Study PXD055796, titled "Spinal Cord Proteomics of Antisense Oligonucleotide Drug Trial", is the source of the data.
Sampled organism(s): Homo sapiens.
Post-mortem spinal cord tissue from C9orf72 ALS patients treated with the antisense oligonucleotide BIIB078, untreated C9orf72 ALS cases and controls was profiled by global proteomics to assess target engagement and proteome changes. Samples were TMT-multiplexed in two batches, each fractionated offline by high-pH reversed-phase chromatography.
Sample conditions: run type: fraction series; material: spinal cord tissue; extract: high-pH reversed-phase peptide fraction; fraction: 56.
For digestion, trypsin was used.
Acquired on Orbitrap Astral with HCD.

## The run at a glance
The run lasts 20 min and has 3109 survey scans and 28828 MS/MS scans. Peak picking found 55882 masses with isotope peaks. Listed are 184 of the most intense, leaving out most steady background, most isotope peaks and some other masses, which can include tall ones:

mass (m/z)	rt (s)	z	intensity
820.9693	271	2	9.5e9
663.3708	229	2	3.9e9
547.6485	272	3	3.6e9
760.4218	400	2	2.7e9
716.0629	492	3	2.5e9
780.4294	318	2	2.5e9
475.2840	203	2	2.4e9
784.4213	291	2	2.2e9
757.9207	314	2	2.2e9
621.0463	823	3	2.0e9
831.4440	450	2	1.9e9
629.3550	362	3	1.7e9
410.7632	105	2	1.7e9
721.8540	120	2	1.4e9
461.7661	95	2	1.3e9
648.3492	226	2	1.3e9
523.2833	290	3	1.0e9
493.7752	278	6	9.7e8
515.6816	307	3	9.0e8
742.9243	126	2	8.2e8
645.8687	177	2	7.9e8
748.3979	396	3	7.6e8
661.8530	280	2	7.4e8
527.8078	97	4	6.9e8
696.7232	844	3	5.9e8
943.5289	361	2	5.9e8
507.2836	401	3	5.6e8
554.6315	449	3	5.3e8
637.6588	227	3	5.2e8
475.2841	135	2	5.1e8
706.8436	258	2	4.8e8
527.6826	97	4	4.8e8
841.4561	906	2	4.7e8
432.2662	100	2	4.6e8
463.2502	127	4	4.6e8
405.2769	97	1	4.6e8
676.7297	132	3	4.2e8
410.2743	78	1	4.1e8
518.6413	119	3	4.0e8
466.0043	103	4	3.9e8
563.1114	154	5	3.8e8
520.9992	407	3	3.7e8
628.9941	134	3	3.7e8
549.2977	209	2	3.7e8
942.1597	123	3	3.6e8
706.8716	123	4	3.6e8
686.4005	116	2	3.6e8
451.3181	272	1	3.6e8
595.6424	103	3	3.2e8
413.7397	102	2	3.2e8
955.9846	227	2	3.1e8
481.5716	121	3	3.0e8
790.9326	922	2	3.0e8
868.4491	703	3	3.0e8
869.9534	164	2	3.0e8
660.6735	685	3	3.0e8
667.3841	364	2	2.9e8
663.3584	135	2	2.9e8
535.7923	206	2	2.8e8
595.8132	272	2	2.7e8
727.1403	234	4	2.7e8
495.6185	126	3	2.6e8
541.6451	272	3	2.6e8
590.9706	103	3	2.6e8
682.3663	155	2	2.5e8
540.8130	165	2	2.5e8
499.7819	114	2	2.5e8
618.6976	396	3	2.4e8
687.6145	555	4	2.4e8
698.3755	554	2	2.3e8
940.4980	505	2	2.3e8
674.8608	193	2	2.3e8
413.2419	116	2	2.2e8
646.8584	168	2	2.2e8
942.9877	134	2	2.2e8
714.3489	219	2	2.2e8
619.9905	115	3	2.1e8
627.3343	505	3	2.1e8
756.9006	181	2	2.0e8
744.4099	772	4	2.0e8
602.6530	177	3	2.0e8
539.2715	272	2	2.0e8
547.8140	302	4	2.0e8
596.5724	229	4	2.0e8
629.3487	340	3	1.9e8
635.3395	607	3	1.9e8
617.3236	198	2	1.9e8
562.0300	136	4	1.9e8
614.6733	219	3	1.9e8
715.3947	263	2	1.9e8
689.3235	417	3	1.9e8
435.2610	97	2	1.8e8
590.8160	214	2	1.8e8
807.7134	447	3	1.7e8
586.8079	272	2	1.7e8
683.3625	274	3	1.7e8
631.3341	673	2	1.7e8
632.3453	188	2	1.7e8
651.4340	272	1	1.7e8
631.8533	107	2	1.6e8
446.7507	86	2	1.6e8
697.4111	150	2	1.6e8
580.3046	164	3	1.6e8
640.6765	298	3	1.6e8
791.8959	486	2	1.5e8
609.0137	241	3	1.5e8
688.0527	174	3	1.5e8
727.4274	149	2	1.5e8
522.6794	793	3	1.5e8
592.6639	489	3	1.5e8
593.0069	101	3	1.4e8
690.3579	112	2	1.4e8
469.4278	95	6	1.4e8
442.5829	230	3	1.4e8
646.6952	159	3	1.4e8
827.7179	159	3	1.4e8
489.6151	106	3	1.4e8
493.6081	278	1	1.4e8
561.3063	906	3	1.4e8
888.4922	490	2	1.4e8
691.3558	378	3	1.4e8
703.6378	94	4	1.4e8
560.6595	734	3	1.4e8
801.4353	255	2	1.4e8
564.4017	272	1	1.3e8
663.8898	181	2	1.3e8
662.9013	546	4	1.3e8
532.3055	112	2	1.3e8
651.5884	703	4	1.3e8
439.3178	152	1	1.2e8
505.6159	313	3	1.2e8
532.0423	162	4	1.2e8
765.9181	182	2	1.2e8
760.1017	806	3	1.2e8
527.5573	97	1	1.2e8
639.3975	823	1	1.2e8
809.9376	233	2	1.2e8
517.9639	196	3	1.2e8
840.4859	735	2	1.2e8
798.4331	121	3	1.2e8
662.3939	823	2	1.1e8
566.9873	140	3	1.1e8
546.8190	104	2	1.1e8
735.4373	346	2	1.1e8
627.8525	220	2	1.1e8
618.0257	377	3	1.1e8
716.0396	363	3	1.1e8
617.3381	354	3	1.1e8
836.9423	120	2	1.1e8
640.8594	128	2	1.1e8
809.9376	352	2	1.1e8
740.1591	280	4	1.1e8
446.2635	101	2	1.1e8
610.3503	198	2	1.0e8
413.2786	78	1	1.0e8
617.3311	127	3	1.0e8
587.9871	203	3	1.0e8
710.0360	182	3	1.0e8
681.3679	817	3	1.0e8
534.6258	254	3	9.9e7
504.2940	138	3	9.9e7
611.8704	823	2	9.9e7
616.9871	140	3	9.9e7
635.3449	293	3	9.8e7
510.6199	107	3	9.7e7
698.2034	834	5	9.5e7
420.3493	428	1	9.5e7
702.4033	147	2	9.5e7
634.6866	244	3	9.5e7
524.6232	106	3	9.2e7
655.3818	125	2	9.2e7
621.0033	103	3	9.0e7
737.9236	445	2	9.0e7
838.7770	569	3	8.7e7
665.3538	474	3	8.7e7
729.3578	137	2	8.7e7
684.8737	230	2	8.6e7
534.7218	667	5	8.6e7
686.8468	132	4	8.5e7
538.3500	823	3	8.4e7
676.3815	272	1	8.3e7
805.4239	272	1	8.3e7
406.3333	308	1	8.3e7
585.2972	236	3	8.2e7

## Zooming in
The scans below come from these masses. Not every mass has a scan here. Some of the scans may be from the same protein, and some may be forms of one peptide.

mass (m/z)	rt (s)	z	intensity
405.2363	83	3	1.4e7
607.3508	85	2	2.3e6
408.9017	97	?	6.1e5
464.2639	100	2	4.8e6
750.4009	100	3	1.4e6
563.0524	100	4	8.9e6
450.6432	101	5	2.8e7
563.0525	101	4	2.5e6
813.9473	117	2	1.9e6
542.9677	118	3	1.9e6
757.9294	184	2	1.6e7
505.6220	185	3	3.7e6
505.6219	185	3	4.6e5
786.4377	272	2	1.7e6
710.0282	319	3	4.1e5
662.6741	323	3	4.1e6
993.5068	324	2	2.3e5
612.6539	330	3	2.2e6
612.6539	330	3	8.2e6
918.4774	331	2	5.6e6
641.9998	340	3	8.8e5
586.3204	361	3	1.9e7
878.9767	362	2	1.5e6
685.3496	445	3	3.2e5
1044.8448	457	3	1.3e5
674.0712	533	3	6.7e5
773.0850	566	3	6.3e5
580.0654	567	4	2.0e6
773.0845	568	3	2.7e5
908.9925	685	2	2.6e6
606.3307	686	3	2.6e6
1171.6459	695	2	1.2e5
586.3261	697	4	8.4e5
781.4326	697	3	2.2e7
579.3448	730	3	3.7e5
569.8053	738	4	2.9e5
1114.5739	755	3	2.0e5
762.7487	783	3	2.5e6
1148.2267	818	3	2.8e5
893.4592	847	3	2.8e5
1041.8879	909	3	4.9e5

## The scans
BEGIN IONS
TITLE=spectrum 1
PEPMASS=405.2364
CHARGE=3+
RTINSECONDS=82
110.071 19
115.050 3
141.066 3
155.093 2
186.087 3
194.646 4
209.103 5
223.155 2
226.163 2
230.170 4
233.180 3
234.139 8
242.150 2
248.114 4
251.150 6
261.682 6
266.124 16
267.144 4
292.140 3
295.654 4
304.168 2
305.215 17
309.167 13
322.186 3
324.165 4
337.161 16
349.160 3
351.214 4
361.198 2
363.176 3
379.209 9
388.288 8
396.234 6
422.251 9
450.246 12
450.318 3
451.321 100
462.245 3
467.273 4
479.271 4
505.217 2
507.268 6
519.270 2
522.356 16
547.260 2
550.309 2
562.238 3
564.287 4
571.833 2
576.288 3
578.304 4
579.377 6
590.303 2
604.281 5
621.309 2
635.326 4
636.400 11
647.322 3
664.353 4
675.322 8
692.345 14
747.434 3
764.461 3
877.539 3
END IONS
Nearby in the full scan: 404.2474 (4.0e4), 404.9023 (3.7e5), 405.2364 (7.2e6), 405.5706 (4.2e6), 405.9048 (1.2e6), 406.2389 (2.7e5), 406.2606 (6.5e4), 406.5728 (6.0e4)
Best hit: AGAHLQGGAK(tmtpro) 95%
From: Glyceraldehyde-3-phosphate dehydrogenase (GAPDH, P04406)
Annotation: 110.071 [immonium H], 115.050 [int(GG)], 186.087 [int(QG)], 209.103 [int(AH)], 223.155 [int(HL-CO)], 226.163 [y1²⁺], 242.150 [int(LQ)], 251.150 [int(HL)], 261.682 [y2²⁺], 266.124 [int(GAH)], 305.215 [tag ion], 309.167 [a4], 322.186 [int(AHL)], 337.161 [b4], 379.209 [int(HLQ)], 422.251 [a5], 450.246 [b5], 451.321 [y1], 522.356 [y2], 550.309 [a6], 571.833 [y9²⁺], 578.304 [b6], 579.377 [y3], 635.326 [b7], 636.400 [y4], 664.353 [a8], 675.322 [b8-NH3], 692.345 [b8], 747.434 [y5-NH3], 764.461 [y5], 877.539 [y6]

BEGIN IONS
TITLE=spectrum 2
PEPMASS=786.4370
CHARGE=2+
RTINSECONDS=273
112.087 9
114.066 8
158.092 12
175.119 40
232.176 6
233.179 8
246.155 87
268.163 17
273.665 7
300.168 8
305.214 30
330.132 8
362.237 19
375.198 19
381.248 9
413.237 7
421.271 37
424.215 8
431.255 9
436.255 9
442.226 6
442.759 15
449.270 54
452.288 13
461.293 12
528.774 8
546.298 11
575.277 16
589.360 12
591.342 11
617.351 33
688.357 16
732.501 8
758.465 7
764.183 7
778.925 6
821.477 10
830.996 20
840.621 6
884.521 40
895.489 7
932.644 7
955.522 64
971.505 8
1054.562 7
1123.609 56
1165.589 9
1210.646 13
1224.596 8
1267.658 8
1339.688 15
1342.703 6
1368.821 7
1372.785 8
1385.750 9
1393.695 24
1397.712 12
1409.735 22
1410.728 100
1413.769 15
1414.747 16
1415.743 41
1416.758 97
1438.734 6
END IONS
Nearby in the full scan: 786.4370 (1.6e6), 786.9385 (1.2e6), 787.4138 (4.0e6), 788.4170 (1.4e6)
Best hit: (tmtpro)-GSPAPAVLAEEAR 99%
From: Isoform 2 of NADH dehydrogenase [ubiquinone] flavoprotein 3, mitochondrial (NDUFV3, P56181-2)
Annotation: 112.087 [immonium R-NH3], 158.092 [y1-NH3], 175.119 [y1], 246.155 [y2], 268.163 [int(PAV)], 305.214 [tag ion], 362.237 [b1], 375.198 [y3], 381.248 [int(PAVL)], 413.237 [int(VLAE)], 421.271 [a2], 431.255 [b2-H2O], 436.255 [int(PAPAV)], 449.270 [b2], 452.288 [int(PAVLA)], 575.277 [y5], 589.360 [a4], 617.351 [b4], 688.357 [y6], 884.521 [b7], 955.522 [y9], 1123.609 [y11], 1210.646 [y12]

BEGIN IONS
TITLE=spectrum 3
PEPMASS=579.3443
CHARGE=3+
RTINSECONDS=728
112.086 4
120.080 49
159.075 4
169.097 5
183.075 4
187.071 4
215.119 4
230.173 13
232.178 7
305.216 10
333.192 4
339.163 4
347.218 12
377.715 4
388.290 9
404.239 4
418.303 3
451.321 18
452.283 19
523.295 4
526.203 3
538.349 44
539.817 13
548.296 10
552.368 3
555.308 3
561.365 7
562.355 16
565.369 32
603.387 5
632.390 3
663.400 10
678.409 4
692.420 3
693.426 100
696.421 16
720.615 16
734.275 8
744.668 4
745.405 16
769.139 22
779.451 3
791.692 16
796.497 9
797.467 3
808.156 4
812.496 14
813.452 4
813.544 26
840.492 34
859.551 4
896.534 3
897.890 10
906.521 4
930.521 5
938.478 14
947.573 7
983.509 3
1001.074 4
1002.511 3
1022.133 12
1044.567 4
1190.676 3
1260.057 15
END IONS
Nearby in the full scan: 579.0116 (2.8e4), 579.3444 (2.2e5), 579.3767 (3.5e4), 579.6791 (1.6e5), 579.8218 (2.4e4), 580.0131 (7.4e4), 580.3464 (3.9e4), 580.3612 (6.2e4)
Best hit: (tmtpro)-FLQFVTGTSK(tmtpro) 99%
From: E3 ubiquitin-protein ligase HUWE1 (HUWE1, Q7Z6Z7)
Annotation: 120.080 [immonium F], 159.075 [int(TG)], 305.216 [tag ion], 451.321 [y1], 452.283 [b1], 538.349 [y2], 565.369 [b2], 678.409 [y4-H2O], 693.426 [b3], 696.421 [y4], 779.451 [y5-H2O], 797.467 [y5], 812.496 [a4], 840.492 [b4], 896.534 [y6]

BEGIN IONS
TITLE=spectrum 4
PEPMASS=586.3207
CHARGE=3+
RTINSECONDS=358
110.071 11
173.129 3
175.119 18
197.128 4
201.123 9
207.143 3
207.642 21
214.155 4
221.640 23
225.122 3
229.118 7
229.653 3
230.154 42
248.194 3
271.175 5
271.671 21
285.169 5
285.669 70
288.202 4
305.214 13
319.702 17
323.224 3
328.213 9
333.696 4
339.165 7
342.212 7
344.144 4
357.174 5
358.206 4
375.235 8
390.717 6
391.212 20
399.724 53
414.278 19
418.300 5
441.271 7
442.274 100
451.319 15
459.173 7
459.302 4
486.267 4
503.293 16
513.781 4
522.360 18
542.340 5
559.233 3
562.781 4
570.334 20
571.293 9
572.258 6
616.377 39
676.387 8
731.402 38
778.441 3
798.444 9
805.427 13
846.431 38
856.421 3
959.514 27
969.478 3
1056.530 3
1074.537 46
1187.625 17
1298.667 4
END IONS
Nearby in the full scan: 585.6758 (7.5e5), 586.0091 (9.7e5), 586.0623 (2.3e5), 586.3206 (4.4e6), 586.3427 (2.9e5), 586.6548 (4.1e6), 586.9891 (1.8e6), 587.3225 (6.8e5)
Best hit: (tmtpro)-HQLDIDDLQSIR 99%
From: Carbonyl reductase [NADPH] 1 (CBR1, P16152) (or a close relative)
Annotation: 110.071 [immonium H], 173.129 [int(SI-CO)], 175.119 [y1], 201.123 [int(SI)], 221.640 [b1²⁺], 229.118 [int(LD)], 271.175 [y2-NH3], 285.669 [b2²⁺], 288.202 [y2], 305.214 [tag ion], 333.696 [b3-NH3²⁺], 342.212 [b3²⁺], 344.144 [int(DID)], 357.174 [int(QLD)], 358.206 [y3-NH3], 375.235 [y3], 390.717 [b4-H2O²⁺], 391.212 [b4-NH3²⁺], 399.724 [b4²⁺], 414.278 [a1], 442.274 [b1], 459.173 [int(DIDD)], 486.267 [y4-NH3], 503.293 [y4], 513.781 [b6²⁺], 542.340 [a2], 562.781 [b7-NH3²⁺], 570.334 [b2], 571.293 [b7²⁺], 616.377 [y5], 731.402 [y6], 798.444 [b4], 846.431 [y7], 959.514 [y8], 1056.530 [y9-H2O], 1074.537 [y9], 1187.625 [y10], 1298.667 [y11-NH3]

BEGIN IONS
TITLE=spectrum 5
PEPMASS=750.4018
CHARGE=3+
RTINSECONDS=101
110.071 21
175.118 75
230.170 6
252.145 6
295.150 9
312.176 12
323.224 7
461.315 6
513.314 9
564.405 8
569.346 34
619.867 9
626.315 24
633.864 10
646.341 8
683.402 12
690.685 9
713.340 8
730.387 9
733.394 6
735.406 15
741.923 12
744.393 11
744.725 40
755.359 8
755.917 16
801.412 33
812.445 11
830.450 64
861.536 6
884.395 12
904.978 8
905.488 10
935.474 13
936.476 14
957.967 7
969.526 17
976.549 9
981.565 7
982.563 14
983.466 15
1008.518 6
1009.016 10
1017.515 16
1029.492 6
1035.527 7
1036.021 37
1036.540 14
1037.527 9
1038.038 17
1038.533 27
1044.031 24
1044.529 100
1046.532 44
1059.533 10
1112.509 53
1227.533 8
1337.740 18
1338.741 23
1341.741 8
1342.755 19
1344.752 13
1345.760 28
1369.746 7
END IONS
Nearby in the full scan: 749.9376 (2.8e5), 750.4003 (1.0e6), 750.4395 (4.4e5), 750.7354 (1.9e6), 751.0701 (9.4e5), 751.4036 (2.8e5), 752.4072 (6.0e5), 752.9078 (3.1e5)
Best hit: (tmtpro)-RK(tmtpro)EDEVEEWQHR 99%
From: Ezrin (EZR, P15311)
Annotation: 110.071 [immonium H], 175.118 [y1], 295.150 [y2-NH3], 312.176 [y2], 461.315 [b1], 569.346 [b4²⁺], 626.315 [y4], 633.864 [b5²⁺], 683.402 [b6²⁺], 744.393 [precursor-H2O³⁺], 744.725 [precursor-NH3³⁺], 755.359 [y5], 812.445 [b8²⁺], 884.395 [y6], 905.488 [b9²⁺], 969.526 [b10²⁺], 983.466 [y7], 1038.038 [b11²⁺], 1038.533 [b11²⁺ 13C], 1112.509 [y8], 1227.533 [y9]

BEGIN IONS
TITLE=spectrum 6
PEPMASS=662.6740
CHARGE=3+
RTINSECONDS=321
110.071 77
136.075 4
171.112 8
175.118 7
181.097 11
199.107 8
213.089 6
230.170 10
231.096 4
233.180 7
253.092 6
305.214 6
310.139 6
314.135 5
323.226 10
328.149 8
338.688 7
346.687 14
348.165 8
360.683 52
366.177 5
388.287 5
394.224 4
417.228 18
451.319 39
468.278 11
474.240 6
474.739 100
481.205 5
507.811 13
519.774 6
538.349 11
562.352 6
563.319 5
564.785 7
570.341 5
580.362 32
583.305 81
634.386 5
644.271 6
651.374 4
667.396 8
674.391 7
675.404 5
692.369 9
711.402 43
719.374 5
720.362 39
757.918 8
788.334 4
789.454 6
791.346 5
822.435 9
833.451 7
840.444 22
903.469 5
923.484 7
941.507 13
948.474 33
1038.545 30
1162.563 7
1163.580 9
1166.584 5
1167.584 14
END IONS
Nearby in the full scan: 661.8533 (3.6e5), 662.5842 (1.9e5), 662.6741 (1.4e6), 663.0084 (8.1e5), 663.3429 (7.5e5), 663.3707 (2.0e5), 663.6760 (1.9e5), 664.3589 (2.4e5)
Best hit: (tmtpro)-YDHLDPTEMEK(tmtpro) 99%
From: Heat shock 70 kDa protein 4L (HSPA4L, O95757)
Annotation: 110.071 [immonium H], 136.075 [immonium Y], 171.112 [int(PT-CO)], 181.097 [int(PT-H2O)], 199.107 [int(PT)], 213.089 [int(DP)], 231.096 [int(TE)], 253.092 [int(DH)], 305.214 [tag ion], 310.139 [int(PTE-H2O)], 314.135 [int(DPT)], 328.149 [int(PTE)], 360.683 [b3²⁺], 366.177 [int(DHL)], 417.228 [b4²⁺], 451.319 [y1], 468.278 [b1], 474.739 [b5²⁺], 481.205 [int(DHLD)], 519.774 [y6²⁺], 562.352 [y2-H2O], 564.785 [b7-H2O²⁺], 580.362 [y2], 583.305 [b2], 692.369 [a3], 711.402 [y3], 720.362 [b3], 822.435 [y4-H2O], 833.451 [b4], 840.444 [y4], 923.484 [y5-H2O], 948.474 [b5], 1038.545 [y6]

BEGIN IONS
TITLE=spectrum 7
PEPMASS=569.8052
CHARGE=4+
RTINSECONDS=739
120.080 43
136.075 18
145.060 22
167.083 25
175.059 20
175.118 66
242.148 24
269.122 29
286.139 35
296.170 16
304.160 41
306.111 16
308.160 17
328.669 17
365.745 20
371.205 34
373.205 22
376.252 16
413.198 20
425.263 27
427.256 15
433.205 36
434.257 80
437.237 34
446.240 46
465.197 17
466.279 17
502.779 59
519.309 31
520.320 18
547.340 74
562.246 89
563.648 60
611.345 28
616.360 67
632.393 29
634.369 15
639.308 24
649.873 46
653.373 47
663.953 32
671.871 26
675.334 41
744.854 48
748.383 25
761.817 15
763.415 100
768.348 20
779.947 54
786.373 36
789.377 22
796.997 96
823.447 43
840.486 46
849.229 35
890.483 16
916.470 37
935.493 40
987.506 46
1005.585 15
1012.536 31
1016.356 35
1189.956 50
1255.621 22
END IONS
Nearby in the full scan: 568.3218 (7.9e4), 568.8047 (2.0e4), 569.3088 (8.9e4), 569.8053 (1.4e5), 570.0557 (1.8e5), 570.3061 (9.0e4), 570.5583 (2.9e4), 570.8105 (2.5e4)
Best hit: (tmtpro)-ELSEQIQ(deam)RALQLEEER 80%; or (tmtpro)-ELSEQ(deam)IQRALQLEEER 5%
From: Ezrin (EZR, P15311)
Annotation, taking the likeliest candidate: 175.118 [y1], 304.160 [y2], 433.205 [y3], 434.257 [b1], 547.340 [b2], 562.246 [y4], 616.360 [b3-H2O], 634.369 [b3], 671.871 [b9-H2O²⁺], 675.334 [y5], 763.415 [b4], 786.373 [y6-NH3], 916.470 [y7], 987.506 [y8], 1255.621 [y10-NH3]

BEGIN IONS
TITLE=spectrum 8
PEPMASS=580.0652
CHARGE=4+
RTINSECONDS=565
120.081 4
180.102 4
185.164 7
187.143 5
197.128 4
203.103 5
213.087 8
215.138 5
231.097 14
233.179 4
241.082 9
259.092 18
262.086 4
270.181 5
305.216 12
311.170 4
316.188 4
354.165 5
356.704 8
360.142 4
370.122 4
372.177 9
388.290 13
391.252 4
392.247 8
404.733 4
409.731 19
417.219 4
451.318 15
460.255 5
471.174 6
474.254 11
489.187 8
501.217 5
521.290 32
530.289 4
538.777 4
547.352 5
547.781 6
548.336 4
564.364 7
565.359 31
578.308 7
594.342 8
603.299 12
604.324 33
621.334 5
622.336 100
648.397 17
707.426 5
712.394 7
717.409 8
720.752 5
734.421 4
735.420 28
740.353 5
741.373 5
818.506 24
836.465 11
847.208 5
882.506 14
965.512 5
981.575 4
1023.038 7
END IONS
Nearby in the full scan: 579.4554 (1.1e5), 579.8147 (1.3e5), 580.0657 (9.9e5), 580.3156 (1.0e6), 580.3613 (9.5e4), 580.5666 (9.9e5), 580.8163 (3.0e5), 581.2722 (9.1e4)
Best hit: (tmtpro)-SETITEEELVGLM(ox)NK(tmtpro) 99%
From: Carbonyl reductase [NADPH] 1 (CBR1, P16152)
Annotation: 187.143 [int(TI-CO)], 197.128 [int(TI-H2O)], 203.103 [int(ET-CO)], 213.087 [int(ET-H2O)], 215.138 [int(TI)], 231.097 [int(ET)], 241.082 [int(EE-H2O)], 259.092 [int(EE)], 262.086 [int(M(ox)N)], 270.181 [int(LVG)], 305.216 [tag ion], 316.188 [int(TIT)], 354.165 [int(EEL-H2O)], 356.704 [y3²⁺], 360.142 [int(TEE)], 372.177 [int(EEL)], 392.247 [b1], 404.733 [y4-NH3²⁺], 417.219 [int(VGLM(ox))], 451.318 [y1], 501.217 [int(EEEL)], 521.290 [b2], 547.352 [y2-H2O], 548.336 [y2-NH3], 565.359 [y2], 594.342 [a3], 604.324 [b3-H2O], 622.336 [b3], 648.397 [y3-CH4SO], 707.426 [a4], 712.394 [y3], 717.409 [b4-H2O], 735.420 [b4], 818.506 [y5-CH4SO], 836.465 [b5], 882.506 [y5], 965.512 [b6], 981.575 [y6]

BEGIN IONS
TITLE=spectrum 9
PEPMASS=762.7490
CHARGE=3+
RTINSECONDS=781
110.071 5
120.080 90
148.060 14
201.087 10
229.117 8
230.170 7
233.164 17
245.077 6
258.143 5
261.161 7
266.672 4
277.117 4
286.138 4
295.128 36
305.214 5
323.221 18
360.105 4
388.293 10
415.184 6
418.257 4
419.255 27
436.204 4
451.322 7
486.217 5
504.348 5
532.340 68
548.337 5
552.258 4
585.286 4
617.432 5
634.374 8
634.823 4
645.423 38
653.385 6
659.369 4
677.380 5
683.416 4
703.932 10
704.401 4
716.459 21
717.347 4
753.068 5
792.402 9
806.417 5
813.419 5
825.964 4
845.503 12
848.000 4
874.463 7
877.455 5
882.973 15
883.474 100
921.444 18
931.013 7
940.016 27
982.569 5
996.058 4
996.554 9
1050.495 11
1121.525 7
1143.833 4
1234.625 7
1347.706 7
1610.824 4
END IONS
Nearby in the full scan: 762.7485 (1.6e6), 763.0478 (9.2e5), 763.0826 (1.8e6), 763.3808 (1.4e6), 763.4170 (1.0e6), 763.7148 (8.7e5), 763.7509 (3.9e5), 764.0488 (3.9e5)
Best hit: (tmtpro)-NLLAEEK(tmtpro)DEDLLFE 99%
From: V-type proton ATPase subunit D (ATP6V1D, Q9Y5K8)
Annotation: 120.080 [immonium F], 148.060 [y1], 201.087 [int(AE)], 229.117 [int(DL)], 233.164 [int(LF-CO)], 245.077 [int(DE)], 261.161 [int(LF)], 277.117 [y2-H2O], 295.128 [y2], 305.214 [tag ion], 360.105 [int(DED)], 419.255 [b1], 504.348 [a2], 532.340 [b2], 548.337 [int(K(tmtpro)D)], 617.432 [a3], 645.423 [b3], 659.369 [int(EK(tmtpro)D-H2O)], 677.380 [int(EK(tmtpro)D)], 703.932 [b7²⁺], 716.459 [b4], 792.402 [int(K(tmtpro)DED)], 806.417 [int(EEK(tmtpro)D)], 825.964 [b9²⁺], 845.503 [b5], 874.463 [b10-H2O²⁺], 883.474 [b10²⁺], 931.013 [b11-H2O²⁺], 940.016 [b11²⁺], 996.554 [b12²⁺]

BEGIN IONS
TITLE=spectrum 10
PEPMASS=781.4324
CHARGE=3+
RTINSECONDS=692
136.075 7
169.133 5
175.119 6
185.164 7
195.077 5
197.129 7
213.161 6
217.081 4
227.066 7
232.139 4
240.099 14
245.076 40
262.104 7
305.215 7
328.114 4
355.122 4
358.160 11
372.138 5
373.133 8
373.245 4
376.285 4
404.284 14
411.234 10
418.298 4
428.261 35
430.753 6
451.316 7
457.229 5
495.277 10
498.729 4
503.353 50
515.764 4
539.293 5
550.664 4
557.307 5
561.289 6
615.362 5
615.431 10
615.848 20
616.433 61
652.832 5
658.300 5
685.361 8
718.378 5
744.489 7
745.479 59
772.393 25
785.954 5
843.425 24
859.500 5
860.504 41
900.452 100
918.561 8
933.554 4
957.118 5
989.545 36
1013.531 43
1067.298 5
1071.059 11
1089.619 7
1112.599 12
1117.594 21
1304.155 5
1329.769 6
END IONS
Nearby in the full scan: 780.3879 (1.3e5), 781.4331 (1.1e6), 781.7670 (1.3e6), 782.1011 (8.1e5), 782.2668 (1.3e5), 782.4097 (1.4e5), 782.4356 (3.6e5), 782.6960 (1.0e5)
Best hit: (tmtpro)-VVIEDEQLVLGASQEPVGR 99%
From: Twinfilin-2 (TWF2, Q6IBS0)
Annotation: 169.133 [int(PV-CO)], 175.119 [y1], 185.164 [int(VI-CO)], 197.129 [int(PV)], 213.161 [int(VI)], 217.081 [int(ED-CO)], 227.066 [int(ED-H2O)], 232.139 [y2], 245.076 [int(ED)], 305.215 [tag ion], 355.122 [int(DEQ-H2O)], 358.160 [int(IED)], 373.133 [int(DEQ)], 376.285 [a1], 404.284 [b1], 411.234 [y4-NH3], 428.261 [y4], 457.229 [int(VIED)], 503.353 [b2], 539.293 [y5-H2O], 557.307 [y5], 616.433 [b3], 685.361 [y6], 745.479 [b4], 772.393 [y7], 843.425 [y8], 860.504 [b5], 900.452 [y9], 989.545 [b6], 1013.531 [y10], 1112.599 [y11], 1117.594 [b7], 1329.769 [b9]

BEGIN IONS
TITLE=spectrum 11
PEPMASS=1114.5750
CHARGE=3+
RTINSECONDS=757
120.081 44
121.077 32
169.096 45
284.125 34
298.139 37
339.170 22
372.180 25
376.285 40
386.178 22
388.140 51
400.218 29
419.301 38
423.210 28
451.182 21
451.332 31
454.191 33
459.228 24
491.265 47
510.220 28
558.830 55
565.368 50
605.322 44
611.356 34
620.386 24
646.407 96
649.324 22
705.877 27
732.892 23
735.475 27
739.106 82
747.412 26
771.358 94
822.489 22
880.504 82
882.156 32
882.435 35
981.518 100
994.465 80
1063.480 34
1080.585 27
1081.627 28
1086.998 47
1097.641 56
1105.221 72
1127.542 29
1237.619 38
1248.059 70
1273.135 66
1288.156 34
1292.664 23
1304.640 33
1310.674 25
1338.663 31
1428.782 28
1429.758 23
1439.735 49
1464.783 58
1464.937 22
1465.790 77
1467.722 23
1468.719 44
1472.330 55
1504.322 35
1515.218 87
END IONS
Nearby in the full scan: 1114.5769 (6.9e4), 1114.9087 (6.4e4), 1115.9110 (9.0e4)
Best hit: (tmtpro)-LIDDYGVEEEPAELPEGTSLTVDNK(tmtpro) 90%
From: Transcriptional activator protein Pur-alpha (PURA, Q00577)
Annotation: 646.407 [b3], 732.892 [y11²⁺], 880.504 [y5], 981.518 [b6], 1080.585 [b7], 1310.674 [a9], 1338.663 [b9], 1464.783 [y11], 1465.790 [y11 13C], 1467.722 [b10]

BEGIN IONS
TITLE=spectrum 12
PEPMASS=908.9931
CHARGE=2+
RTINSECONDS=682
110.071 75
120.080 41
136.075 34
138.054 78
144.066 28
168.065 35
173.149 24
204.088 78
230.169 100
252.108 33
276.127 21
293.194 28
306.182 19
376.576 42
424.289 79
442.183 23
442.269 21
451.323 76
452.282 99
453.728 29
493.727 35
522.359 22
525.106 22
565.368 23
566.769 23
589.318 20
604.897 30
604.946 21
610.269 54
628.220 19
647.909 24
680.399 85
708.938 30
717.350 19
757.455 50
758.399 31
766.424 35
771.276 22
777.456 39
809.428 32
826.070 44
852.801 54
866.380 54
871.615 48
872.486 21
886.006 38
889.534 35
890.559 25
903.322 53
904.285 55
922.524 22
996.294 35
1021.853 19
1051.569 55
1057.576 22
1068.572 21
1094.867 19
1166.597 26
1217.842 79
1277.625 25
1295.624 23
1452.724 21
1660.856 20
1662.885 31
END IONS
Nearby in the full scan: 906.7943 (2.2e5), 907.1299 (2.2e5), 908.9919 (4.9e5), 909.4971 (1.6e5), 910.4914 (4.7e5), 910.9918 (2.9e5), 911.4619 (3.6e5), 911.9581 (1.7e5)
Best hit: (tmtpro)-FLDELEDEAK(tmtpro) 99%
From: Cytochrome c oxidase assembly factor 3 homolog, mitochondrial (COA3, Q9Y2R0)
Annotation: 120.080 [immonium F], 424.289 [a1], 451.323 [y1], 452.282 [b1], 522.359 [y2], 565.368 [b2], 680.399 [b3], 766.424 [y4], 809.428 [b4], 922.524 [b5], 1051.569 [b6], 1166.597 [b7], 1277.625 [b8-H2O], 1295.624 [b8]

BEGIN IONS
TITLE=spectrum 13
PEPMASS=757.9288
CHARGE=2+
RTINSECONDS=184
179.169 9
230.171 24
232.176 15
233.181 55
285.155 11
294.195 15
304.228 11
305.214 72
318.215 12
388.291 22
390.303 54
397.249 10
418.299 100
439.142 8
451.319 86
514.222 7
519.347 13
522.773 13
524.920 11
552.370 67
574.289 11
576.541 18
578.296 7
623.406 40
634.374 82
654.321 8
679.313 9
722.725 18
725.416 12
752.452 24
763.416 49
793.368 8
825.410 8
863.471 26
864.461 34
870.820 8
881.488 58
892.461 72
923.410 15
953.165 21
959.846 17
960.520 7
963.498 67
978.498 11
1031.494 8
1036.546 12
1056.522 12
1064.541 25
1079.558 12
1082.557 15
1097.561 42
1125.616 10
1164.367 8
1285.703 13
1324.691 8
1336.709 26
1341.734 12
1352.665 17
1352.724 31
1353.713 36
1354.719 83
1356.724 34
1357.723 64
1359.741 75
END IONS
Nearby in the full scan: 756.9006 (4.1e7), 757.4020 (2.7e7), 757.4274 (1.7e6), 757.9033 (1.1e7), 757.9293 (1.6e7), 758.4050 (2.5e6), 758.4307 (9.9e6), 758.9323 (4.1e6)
Best hit: (tmtpro)-ITDEEATK(tmtpro) 99%
From: ATP-dependent 6-phosphofructokinase, muscle type (PFKM, P08237)
Annotation: 305.214 [tag ion], 390.303 [a1], 418.299 [b1], 451.319 [y1], 519.347 [b2], 552.370 [y2], 623.406 [y3], 634.374 [b3], 752.452 [y4], 763.416 [b4], 864.461 [y5-NH3], 881.488 [y5], 892.461 [b5], 963.498 [b6], 1036.546 [a7], 1064.541 [b7], 1079.558 [y7-H2O], 1097.561 [y7]

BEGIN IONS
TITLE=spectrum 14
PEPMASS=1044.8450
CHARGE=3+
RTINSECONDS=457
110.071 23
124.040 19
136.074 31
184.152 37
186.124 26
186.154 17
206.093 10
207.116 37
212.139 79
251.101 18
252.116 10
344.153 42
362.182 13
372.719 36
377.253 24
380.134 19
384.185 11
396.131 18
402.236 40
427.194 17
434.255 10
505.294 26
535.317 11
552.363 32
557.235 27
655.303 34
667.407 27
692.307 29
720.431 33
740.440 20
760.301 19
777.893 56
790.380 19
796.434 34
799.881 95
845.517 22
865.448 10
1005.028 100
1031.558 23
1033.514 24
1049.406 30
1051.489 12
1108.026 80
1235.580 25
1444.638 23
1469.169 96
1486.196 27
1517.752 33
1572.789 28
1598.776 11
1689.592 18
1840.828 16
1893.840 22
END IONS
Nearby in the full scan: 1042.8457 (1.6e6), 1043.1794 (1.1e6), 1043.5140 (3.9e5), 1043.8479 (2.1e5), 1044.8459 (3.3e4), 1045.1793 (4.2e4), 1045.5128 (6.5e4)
Best hit: (tmtpro)-LNRDDDSDLYSPRYSFSEDTK(tmtpro) at M+1 75%; or something unlisted 25%
From: Isoform 3 of Sorbin and SH3 domain-containing protein 1 (SORBS1, Q9BX66-3) (or a close relative), if the peptide is right
Annotation: 136.074 [immonium Y], 402.236 [b4²⁺], 552.363 [y2], 796.434 [y4], 799.881 [b11²⁺], 865.448 [y5-H2O], 1033.514 [b6], 1051.489 [b15²⁺], 1235.580 [b8], 1598.776 [b11]

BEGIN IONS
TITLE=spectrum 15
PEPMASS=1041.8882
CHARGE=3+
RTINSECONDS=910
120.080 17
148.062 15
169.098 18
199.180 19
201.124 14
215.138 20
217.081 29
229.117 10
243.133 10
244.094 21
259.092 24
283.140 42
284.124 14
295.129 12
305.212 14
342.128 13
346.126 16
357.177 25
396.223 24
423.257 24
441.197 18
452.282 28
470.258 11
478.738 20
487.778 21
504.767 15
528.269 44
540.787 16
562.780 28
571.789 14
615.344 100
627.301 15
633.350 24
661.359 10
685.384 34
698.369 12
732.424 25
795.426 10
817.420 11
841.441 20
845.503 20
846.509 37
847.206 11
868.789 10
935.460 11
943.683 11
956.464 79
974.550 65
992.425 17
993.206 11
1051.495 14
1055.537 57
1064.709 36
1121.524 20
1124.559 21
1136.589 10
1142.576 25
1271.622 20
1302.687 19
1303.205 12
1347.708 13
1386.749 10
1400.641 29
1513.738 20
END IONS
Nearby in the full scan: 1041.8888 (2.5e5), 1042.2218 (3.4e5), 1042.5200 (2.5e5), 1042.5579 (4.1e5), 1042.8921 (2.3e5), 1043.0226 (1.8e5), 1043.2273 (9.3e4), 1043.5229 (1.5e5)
Best hit: (tmtpro)-AAGEVLEPANLLAEEK(tmtpro)DEDLLFE 90%
From: V-type proton ATPase subunit D (ATP6V1D, Q9Y5K8)
Annotation: 120.080 [immonium F], 148.062 [y1], 295.129 [y2], 615.344 [b4-H2O], 633.350 [b4], 732.424 [b5], 845.503 [b6], 974.550 [b7]

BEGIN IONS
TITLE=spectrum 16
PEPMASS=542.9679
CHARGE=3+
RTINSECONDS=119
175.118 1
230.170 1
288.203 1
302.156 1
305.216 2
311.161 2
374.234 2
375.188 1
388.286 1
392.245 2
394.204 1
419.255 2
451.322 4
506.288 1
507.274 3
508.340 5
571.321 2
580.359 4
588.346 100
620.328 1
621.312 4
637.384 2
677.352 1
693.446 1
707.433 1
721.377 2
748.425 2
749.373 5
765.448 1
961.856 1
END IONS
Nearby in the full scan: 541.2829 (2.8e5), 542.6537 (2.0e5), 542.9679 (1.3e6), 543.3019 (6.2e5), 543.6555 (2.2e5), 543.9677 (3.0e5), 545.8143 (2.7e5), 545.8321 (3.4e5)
Best hit: (tmtpro)-NSNGQELEK(tmtpro) 90%
From: E3 ubiquitin-protein ligase HUWE1 (HUWE1, Q7Z6Z7)
Annotation: 305.216 [tag ion], 419.255 [b1], 451.322 [y1], 506.288 [b2], 580.359 [y2], 620.328 [b3], 677.352 [b4], 693.446 [y3]

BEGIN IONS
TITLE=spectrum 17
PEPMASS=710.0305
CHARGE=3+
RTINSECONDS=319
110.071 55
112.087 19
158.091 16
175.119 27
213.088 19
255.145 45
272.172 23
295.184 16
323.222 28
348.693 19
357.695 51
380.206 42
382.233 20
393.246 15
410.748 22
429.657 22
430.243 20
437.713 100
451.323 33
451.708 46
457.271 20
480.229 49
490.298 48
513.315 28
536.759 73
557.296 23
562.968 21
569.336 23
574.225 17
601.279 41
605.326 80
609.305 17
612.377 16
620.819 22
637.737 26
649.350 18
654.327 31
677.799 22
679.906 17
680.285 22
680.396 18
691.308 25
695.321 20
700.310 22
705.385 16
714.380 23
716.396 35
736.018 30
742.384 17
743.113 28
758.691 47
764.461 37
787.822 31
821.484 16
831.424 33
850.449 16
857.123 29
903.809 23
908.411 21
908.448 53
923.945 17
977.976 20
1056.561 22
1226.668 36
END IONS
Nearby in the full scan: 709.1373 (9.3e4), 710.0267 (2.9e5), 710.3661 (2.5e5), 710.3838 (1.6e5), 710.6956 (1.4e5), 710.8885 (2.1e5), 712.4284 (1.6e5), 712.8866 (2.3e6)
Best hit: (tmtpro)-GQDHC(cam)GIESEVVAGIPR 99%
From: Cathepsin B (CTSB, P07858)
Annotation: 110.071 [immonium H], 112.087 [immonium R-NH3], 158.091 [y1-NH3], 175.119 [y1], 255.145 [y2-NH3], 272.172 [y2], 451.708 [b5²⁺], 480.229 [b6²⁺], 490.298 [b2], 513.315 [y5], 536.759 [b7²⁺], 601.279 [b8²⁺], 605.326 [b3], 612.377 [y6], 700.310 [b10-H2O²⁺], 714.380 [a4], 742.384 [b4], 1056.561 [y10], 1226.668 [y12]

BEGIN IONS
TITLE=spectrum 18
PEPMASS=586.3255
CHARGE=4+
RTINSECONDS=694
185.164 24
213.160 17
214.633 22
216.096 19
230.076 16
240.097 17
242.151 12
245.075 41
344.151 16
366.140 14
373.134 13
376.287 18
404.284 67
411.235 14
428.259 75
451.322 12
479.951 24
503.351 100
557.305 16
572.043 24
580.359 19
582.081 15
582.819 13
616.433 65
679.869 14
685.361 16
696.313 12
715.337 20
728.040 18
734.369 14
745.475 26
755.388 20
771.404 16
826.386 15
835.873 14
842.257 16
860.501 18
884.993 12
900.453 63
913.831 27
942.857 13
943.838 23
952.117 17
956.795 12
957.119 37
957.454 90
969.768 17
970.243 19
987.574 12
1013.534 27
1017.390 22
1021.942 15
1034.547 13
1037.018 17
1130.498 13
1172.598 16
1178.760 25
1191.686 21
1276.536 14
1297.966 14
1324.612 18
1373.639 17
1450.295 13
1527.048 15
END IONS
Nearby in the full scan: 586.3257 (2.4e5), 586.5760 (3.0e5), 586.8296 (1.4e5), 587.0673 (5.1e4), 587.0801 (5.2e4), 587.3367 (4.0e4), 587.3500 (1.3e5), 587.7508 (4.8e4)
The same neutral mass as scan 10, in a different charge state and at about the same time. The peaks in common include that scan's b3, b4, b5, y4, y5, y6, y9 and y10.
Best hit: (tmtpro)-VVIEDEQLVLGASQEPVGR 99%
From: Twinfilin-2 (TWF2, Q6IBS0)
Annotation: 214.633 [y4²⁺], 216.096 [int(GAS)], 242.151 [int(LGA)], 373.134 [int(DEQ)], 376.287 [a1], 404.284 [b1], 411.235 [y4-NH3], 428.259 [y4], 503.351 [b2], 557.305 [y5], 616.433 [b3], 685.361 [y6], 745.475 [b4], 860.501 [b5], 900.453 [y9], 1013.534 [y10]

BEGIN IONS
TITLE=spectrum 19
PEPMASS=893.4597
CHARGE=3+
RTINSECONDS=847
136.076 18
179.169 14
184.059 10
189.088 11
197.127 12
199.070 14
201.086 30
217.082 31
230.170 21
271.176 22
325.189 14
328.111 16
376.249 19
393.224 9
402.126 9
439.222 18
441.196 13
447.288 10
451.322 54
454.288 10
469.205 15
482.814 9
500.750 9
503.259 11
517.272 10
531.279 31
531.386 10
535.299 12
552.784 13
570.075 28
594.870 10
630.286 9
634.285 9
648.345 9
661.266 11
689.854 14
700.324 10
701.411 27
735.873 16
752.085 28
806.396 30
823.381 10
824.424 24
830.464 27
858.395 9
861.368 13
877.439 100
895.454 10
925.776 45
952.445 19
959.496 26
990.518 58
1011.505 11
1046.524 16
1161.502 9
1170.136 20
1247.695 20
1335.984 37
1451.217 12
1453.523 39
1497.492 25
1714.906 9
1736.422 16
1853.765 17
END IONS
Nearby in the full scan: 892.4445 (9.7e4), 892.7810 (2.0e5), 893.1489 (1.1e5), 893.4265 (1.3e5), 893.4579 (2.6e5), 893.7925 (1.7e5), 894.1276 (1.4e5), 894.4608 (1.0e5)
Best hit: none found

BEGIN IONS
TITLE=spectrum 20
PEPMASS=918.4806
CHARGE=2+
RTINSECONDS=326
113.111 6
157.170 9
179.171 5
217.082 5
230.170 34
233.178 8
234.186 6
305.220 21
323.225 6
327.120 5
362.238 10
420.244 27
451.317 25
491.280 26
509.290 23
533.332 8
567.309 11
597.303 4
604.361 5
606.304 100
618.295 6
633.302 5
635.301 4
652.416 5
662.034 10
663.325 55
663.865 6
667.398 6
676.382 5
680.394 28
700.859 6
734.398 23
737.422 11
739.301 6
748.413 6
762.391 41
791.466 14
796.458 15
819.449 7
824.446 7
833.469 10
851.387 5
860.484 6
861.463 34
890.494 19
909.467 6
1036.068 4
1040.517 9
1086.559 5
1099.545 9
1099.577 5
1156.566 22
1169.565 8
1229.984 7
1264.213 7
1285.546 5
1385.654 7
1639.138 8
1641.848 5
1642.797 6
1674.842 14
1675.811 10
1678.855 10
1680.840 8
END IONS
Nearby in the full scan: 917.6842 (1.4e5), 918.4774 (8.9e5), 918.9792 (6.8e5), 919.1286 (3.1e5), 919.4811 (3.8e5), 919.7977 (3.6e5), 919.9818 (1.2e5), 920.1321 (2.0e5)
Best hit: (tmtpro)-DFLGSSEESEK(tmtpro) 99%
From: Lethal(2) giant larvae protein homolog 1 (LLGL1, Q15334)
Annotation: 420.244 [b1], 451.317 [y1], 567.309 [b2], 667.398 [y3], 680.394 [b3], 737.422 [b4], 796.458 [a5], 824.446 [b5], 909.467 [precursor-H2O²⁺], 1040.517 [b7], 1099.545 [y7], 1156.566 [y8], 1169.565 [b8], 1385.654 [b10]

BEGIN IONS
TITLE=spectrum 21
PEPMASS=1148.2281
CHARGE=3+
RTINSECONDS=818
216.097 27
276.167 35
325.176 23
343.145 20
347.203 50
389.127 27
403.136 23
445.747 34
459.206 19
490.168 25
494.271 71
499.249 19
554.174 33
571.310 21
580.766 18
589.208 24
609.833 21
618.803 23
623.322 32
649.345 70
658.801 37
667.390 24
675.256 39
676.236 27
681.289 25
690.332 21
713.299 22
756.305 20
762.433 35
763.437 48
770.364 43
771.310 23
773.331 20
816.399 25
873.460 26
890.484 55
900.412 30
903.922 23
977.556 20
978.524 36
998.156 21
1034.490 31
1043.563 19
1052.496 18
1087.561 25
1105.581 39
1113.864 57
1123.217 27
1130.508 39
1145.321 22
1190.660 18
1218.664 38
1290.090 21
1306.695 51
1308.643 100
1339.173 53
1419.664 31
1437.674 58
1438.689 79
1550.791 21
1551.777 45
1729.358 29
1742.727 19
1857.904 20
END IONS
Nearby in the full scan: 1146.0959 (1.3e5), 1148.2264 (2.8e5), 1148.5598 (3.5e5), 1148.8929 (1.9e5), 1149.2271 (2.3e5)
Best hit: (tmtpro)-SQELQSQISQC(cam)NNALENSEELLEFATR 99%
From: FSD1-like protein (FSD1L, Q9BXM9)
Annotation: 276.167 [y2], 347.203 [y3], 403.136 [int(QC(cam)N)], 459.206 [int(SEEL)], 490.168 [int(SQC(cam)N)], 494.271 [y4], 499.249 [int(QELQ)], 623.322 [y5], 649.345 [b3], 762.433 [b4], 873.460 [b5-NH3], 890.484 [b5], 978.524 [y8], 1087.561 [b7-H2O], 1105.581 [b7], 1218.664 [b8], 1308.643 [y11], 1419.664 [y12-H2O], 1437.674 [y12], 1438.689 [y12 13C], 1550.791 [y13]

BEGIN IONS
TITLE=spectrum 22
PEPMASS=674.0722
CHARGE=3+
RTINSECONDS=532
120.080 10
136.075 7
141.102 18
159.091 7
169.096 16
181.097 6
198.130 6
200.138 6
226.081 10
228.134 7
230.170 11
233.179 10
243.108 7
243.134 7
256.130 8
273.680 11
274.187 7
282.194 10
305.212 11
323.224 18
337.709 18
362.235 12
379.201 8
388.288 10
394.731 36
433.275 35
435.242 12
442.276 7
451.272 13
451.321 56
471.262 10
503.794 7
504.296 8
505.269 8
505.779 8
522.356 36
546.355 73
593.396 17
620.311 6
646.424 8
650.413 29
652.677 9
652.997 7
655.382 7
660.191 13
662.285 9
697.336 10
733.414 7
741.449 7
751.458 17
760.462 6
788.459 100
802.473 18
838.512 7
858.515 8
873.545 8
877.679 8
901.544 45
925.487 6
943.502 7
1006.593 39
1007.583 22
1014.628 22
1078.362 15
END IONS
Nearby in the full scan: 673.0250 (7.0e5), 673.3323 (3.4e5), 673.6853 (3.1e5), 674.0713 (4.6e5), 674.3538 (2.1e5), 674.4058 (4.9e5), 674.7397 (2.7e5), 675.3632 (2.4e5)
Best hit: (tmtpro)-GALQNIIPASTGAAK(tmtpro) 99%
From: Glyceraldehyde-3-phosphate dehydrogenase (GAPDH, P04406)
Annotation: 141.102 [int(PA-CO)], 169.096 [int(PA)], 200.138 [int(NI-CO)], 228.134 [int(NI)], 243.108 [int(QN)], 256.130 [int(PAS)], 305.212 [tag ion], 362.235 [b1], 433.275 [b2], 451.321 [y1], 503.794 [y8²⁺], 504.296 [y8²⁺ 13C], 522.356 [y2], 546.355 [b3], 593.396 [y3], 650.413 [y4], 751.458 [y5], 760.462 [a5], 788.459 [b5], 873.545 [a6], 901.544 [b6], 1006.593 [y8], 1014.628 [b7]

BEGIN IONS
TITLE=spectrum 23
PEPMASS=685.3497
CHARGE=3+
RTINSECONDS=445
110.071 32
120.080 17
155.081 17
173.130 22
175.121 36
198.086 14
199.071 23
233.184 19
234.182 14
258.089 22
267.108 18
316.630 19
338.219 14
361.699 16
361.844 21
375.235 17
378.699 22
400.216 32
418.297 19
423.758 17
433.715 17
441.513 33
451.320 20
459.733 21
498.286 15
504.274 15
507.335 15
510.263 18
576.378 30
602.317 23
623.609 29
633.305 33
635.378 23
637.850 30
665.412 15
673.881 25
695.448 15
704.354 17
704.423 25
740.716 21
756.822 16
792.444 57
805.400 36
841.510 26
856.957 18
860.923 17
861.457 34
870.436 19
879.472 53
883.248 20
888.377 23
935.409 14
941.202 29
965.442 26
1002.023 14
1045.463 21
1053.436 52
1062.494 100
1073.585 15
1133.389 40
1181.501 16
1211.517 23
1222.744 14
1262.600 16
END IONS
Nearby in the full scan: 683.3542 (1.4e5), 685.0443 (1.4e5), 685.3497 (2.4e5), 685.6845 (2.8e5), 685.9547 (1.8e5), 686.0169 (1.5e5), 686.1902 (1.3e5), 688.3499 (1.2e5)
Best hit: (tmtpro)-LGTSESLPC(cam)TAEELSR 99%
From: Serine/threonine-protein kinase D2 (PRKD2, Q9BZL6)
Annotation: 175.121 [y1], 375.235 [y3], 418.297 [b1], 504.274 [y4], 576.378 [b3], 704.354 [y6], 792.444 [b5], 805.400 [y7], 861.457 [b6-H2O], 879.472 [b6], 965.442 [y8], 1045.463 [y9-NH3], 1062.494 [y9], 1262.600 [y11]

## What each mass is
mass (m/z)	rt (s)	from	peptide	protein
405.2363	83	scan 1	AGAHLQGGAK(tmtpro)	GAPDH
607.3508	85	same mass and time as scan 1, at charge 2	AGAHLQGGAK(tmtpro)	GAPDH
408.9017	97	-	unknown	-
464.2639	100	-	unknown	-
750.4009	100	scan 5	(tmtpro)-RK(tmtpro)EDEVEEWQHR	EZR
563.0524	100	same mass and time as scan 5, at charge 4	(tmtpro)-RK(tmtpro)EDEVEEWQHR	EZR
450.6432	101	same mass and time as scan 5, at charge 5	(tmtpro)-RK(tmtpro)EDEVEEWQHR	EZR
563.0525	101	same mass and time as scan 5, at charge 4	(tmtpro)-RK(tmtpro)EDEVEEWQHR	EZR
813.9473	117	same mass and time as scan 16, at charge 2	(tmtpro)-NSNGQELEK(tmtpro)	HUWE1
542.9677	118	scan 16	(tmtpro)-NSNGQELEK(tmtpro)	HUWE1
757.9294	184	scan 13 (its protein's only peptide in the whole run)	(tmtpro)-ITDEEATK(tmtpro)	PFKM (rests on one peptide)
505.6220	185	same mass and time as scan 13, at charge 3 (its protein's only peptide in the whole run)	(tmtpro)-ITDEEATK(tmtpro)	PFKM (rests on one peptide)
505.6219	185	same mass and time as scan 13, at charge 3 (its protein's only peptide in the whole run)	(tmtpro)-ITDEEATK(tmtpro)	PFKM (rests on one peptide)
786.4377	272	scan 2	(tmtpro)-GSPAPAVLAEEAR	NDUFV3
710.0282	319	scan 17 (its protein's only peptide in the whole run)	(tmtpro)-GQDHC(cam)GIESEVVAGIPR	CTSB (rests on one peptide)
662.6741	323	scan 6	(tmtpro)-YDHLDPTEMEK(tmtpro)	HSPA4L
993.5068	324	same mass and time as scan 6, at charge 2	(tmtpro)-YDHLDPTEMEK(tmtpro)	HSPA4L
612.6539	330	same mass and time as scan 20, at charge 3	(tmtpro)-DFLGSSEESEK(tmtpro)	LLGL1
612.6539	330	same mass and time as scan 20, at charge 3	(tmtpro)-DFLGSSEESEK(tmtpro)	LLGL1
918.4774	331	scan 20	(tmtpro)-DFLGSSEESEK(tmtpro)	LLGL1
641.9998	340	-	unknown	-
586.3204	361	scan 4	(tmtpro)-HQLDIDDLQSIR	CBR1 (or a close relative)
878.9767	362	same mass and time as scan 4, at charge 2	(tmtpro)-HQLDIDDLQSIR	CBR1 (or a close relative)
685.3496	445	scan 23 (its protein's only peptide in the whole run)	(tmtpro)-LGTSESLPC(cam)TAEELSR	PRKD2 (rests on one peptide)
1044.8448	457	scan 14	(tmtpro)-LNRDDDSDLYSPRYSFSEDTK(tmtpro) at M+1 (uncertain)	SORBS1 (or a close relative), if the peptide is right
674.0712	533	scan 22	(tmtpro)-GALQNIIPASTGAAK(tmtpro)	GAPDH
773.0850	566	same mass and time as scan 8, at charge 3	(tmtpro)-SETITEEELVGLM(ox)NK(tmtpro)	CBR1
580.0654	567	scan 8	(tmtpro)-SETITEEELVGLM(ox)NK(tmtpro)	CBR1
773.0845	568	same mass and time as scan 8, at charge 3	(tmtpro)-SETITEEELVGLM(ox)NK(tmtpro)	CBR1
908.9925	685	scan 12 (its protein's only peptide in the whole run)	(tmtpro)-FLDELEDEAK(tmtpro)	COA3 (rests on one peptide)
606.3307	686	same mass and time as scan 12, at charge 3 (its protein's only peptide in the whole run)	(tmtpro)-FLDELEDEAK(tmtpro)	COA3 (rests on one peptide)
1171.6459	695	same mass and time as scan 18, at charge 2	(tmtpro)-VVIEDEQLVLGASQEPVGR	TWF2
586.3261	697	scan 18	(tmtpro)-VVIEDEQLVLGASQEPVGR	TWF2
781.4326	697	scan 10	(tmtpro)-VVIEDEQLVLGASQEPVGR	TWF2
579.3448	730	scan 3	(tmtpro)-FLQFVTGTSK(tmtpro)	HUWE1
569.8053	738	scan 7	(tmtpro)-ELSEQIQ(deam)RALQLEEER (uncertain)	EZR
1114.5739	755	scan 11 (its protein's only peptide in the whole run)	(tmtpro)-LIDDYGVEEEPAELPEGTSLTVDNK(tmtpro)	PURA (rests on one peptide)
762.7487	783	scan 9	(tmtpro)-NLLAEEK(tmtpro)DEDLLFE	ATP6V1D
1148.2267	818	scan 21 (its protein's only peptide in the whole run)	(tmtpro)-SQELQSQISQC(cam)NNALENSEELLEFATR	FSD1L (rests on one peptide)
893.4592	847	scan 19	unknown	-
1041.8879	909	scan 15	(tmtpro)-AAGEVLEPANLLAEEK(tmtpro)DEDLLFE	ATP6V1D

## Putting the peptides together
- Scans 1 and 22: 2 peptides of Glyceraldehyde-3-phosphate dehydrogenase (GAPDH, P04406). These scans cover residues 108-117 and 201-215 of its 335 residues.
- Scans 3 and 16: 2 peptides of E3 ubiquitin-protein ligase HUWE1 (HUWE1, Q7Z6Z7). These scans cover residues 1694-1702 and 4296-4305 of its 4374 residues.
- Scans 4 and 8: 2 peptides of Carbonyl reductase [NADPH] 1 (CBR1, P16152). These scans cover residues 60-71 and 160-174 of its 277 residues. 1 of the peptides could also come from a close relative.
- Scans 5 and 7: 2 peptides of Ezrin (EZR, P15311). These scans cover residues 364-379 and 437-448 of its 586 residues.
- Scans 9 and 15: 2 peptides of V-type proton ATPase subunit D (ATP6V1D, Q9Y5K8). These scans cover residues 225-247 of its 247 residues.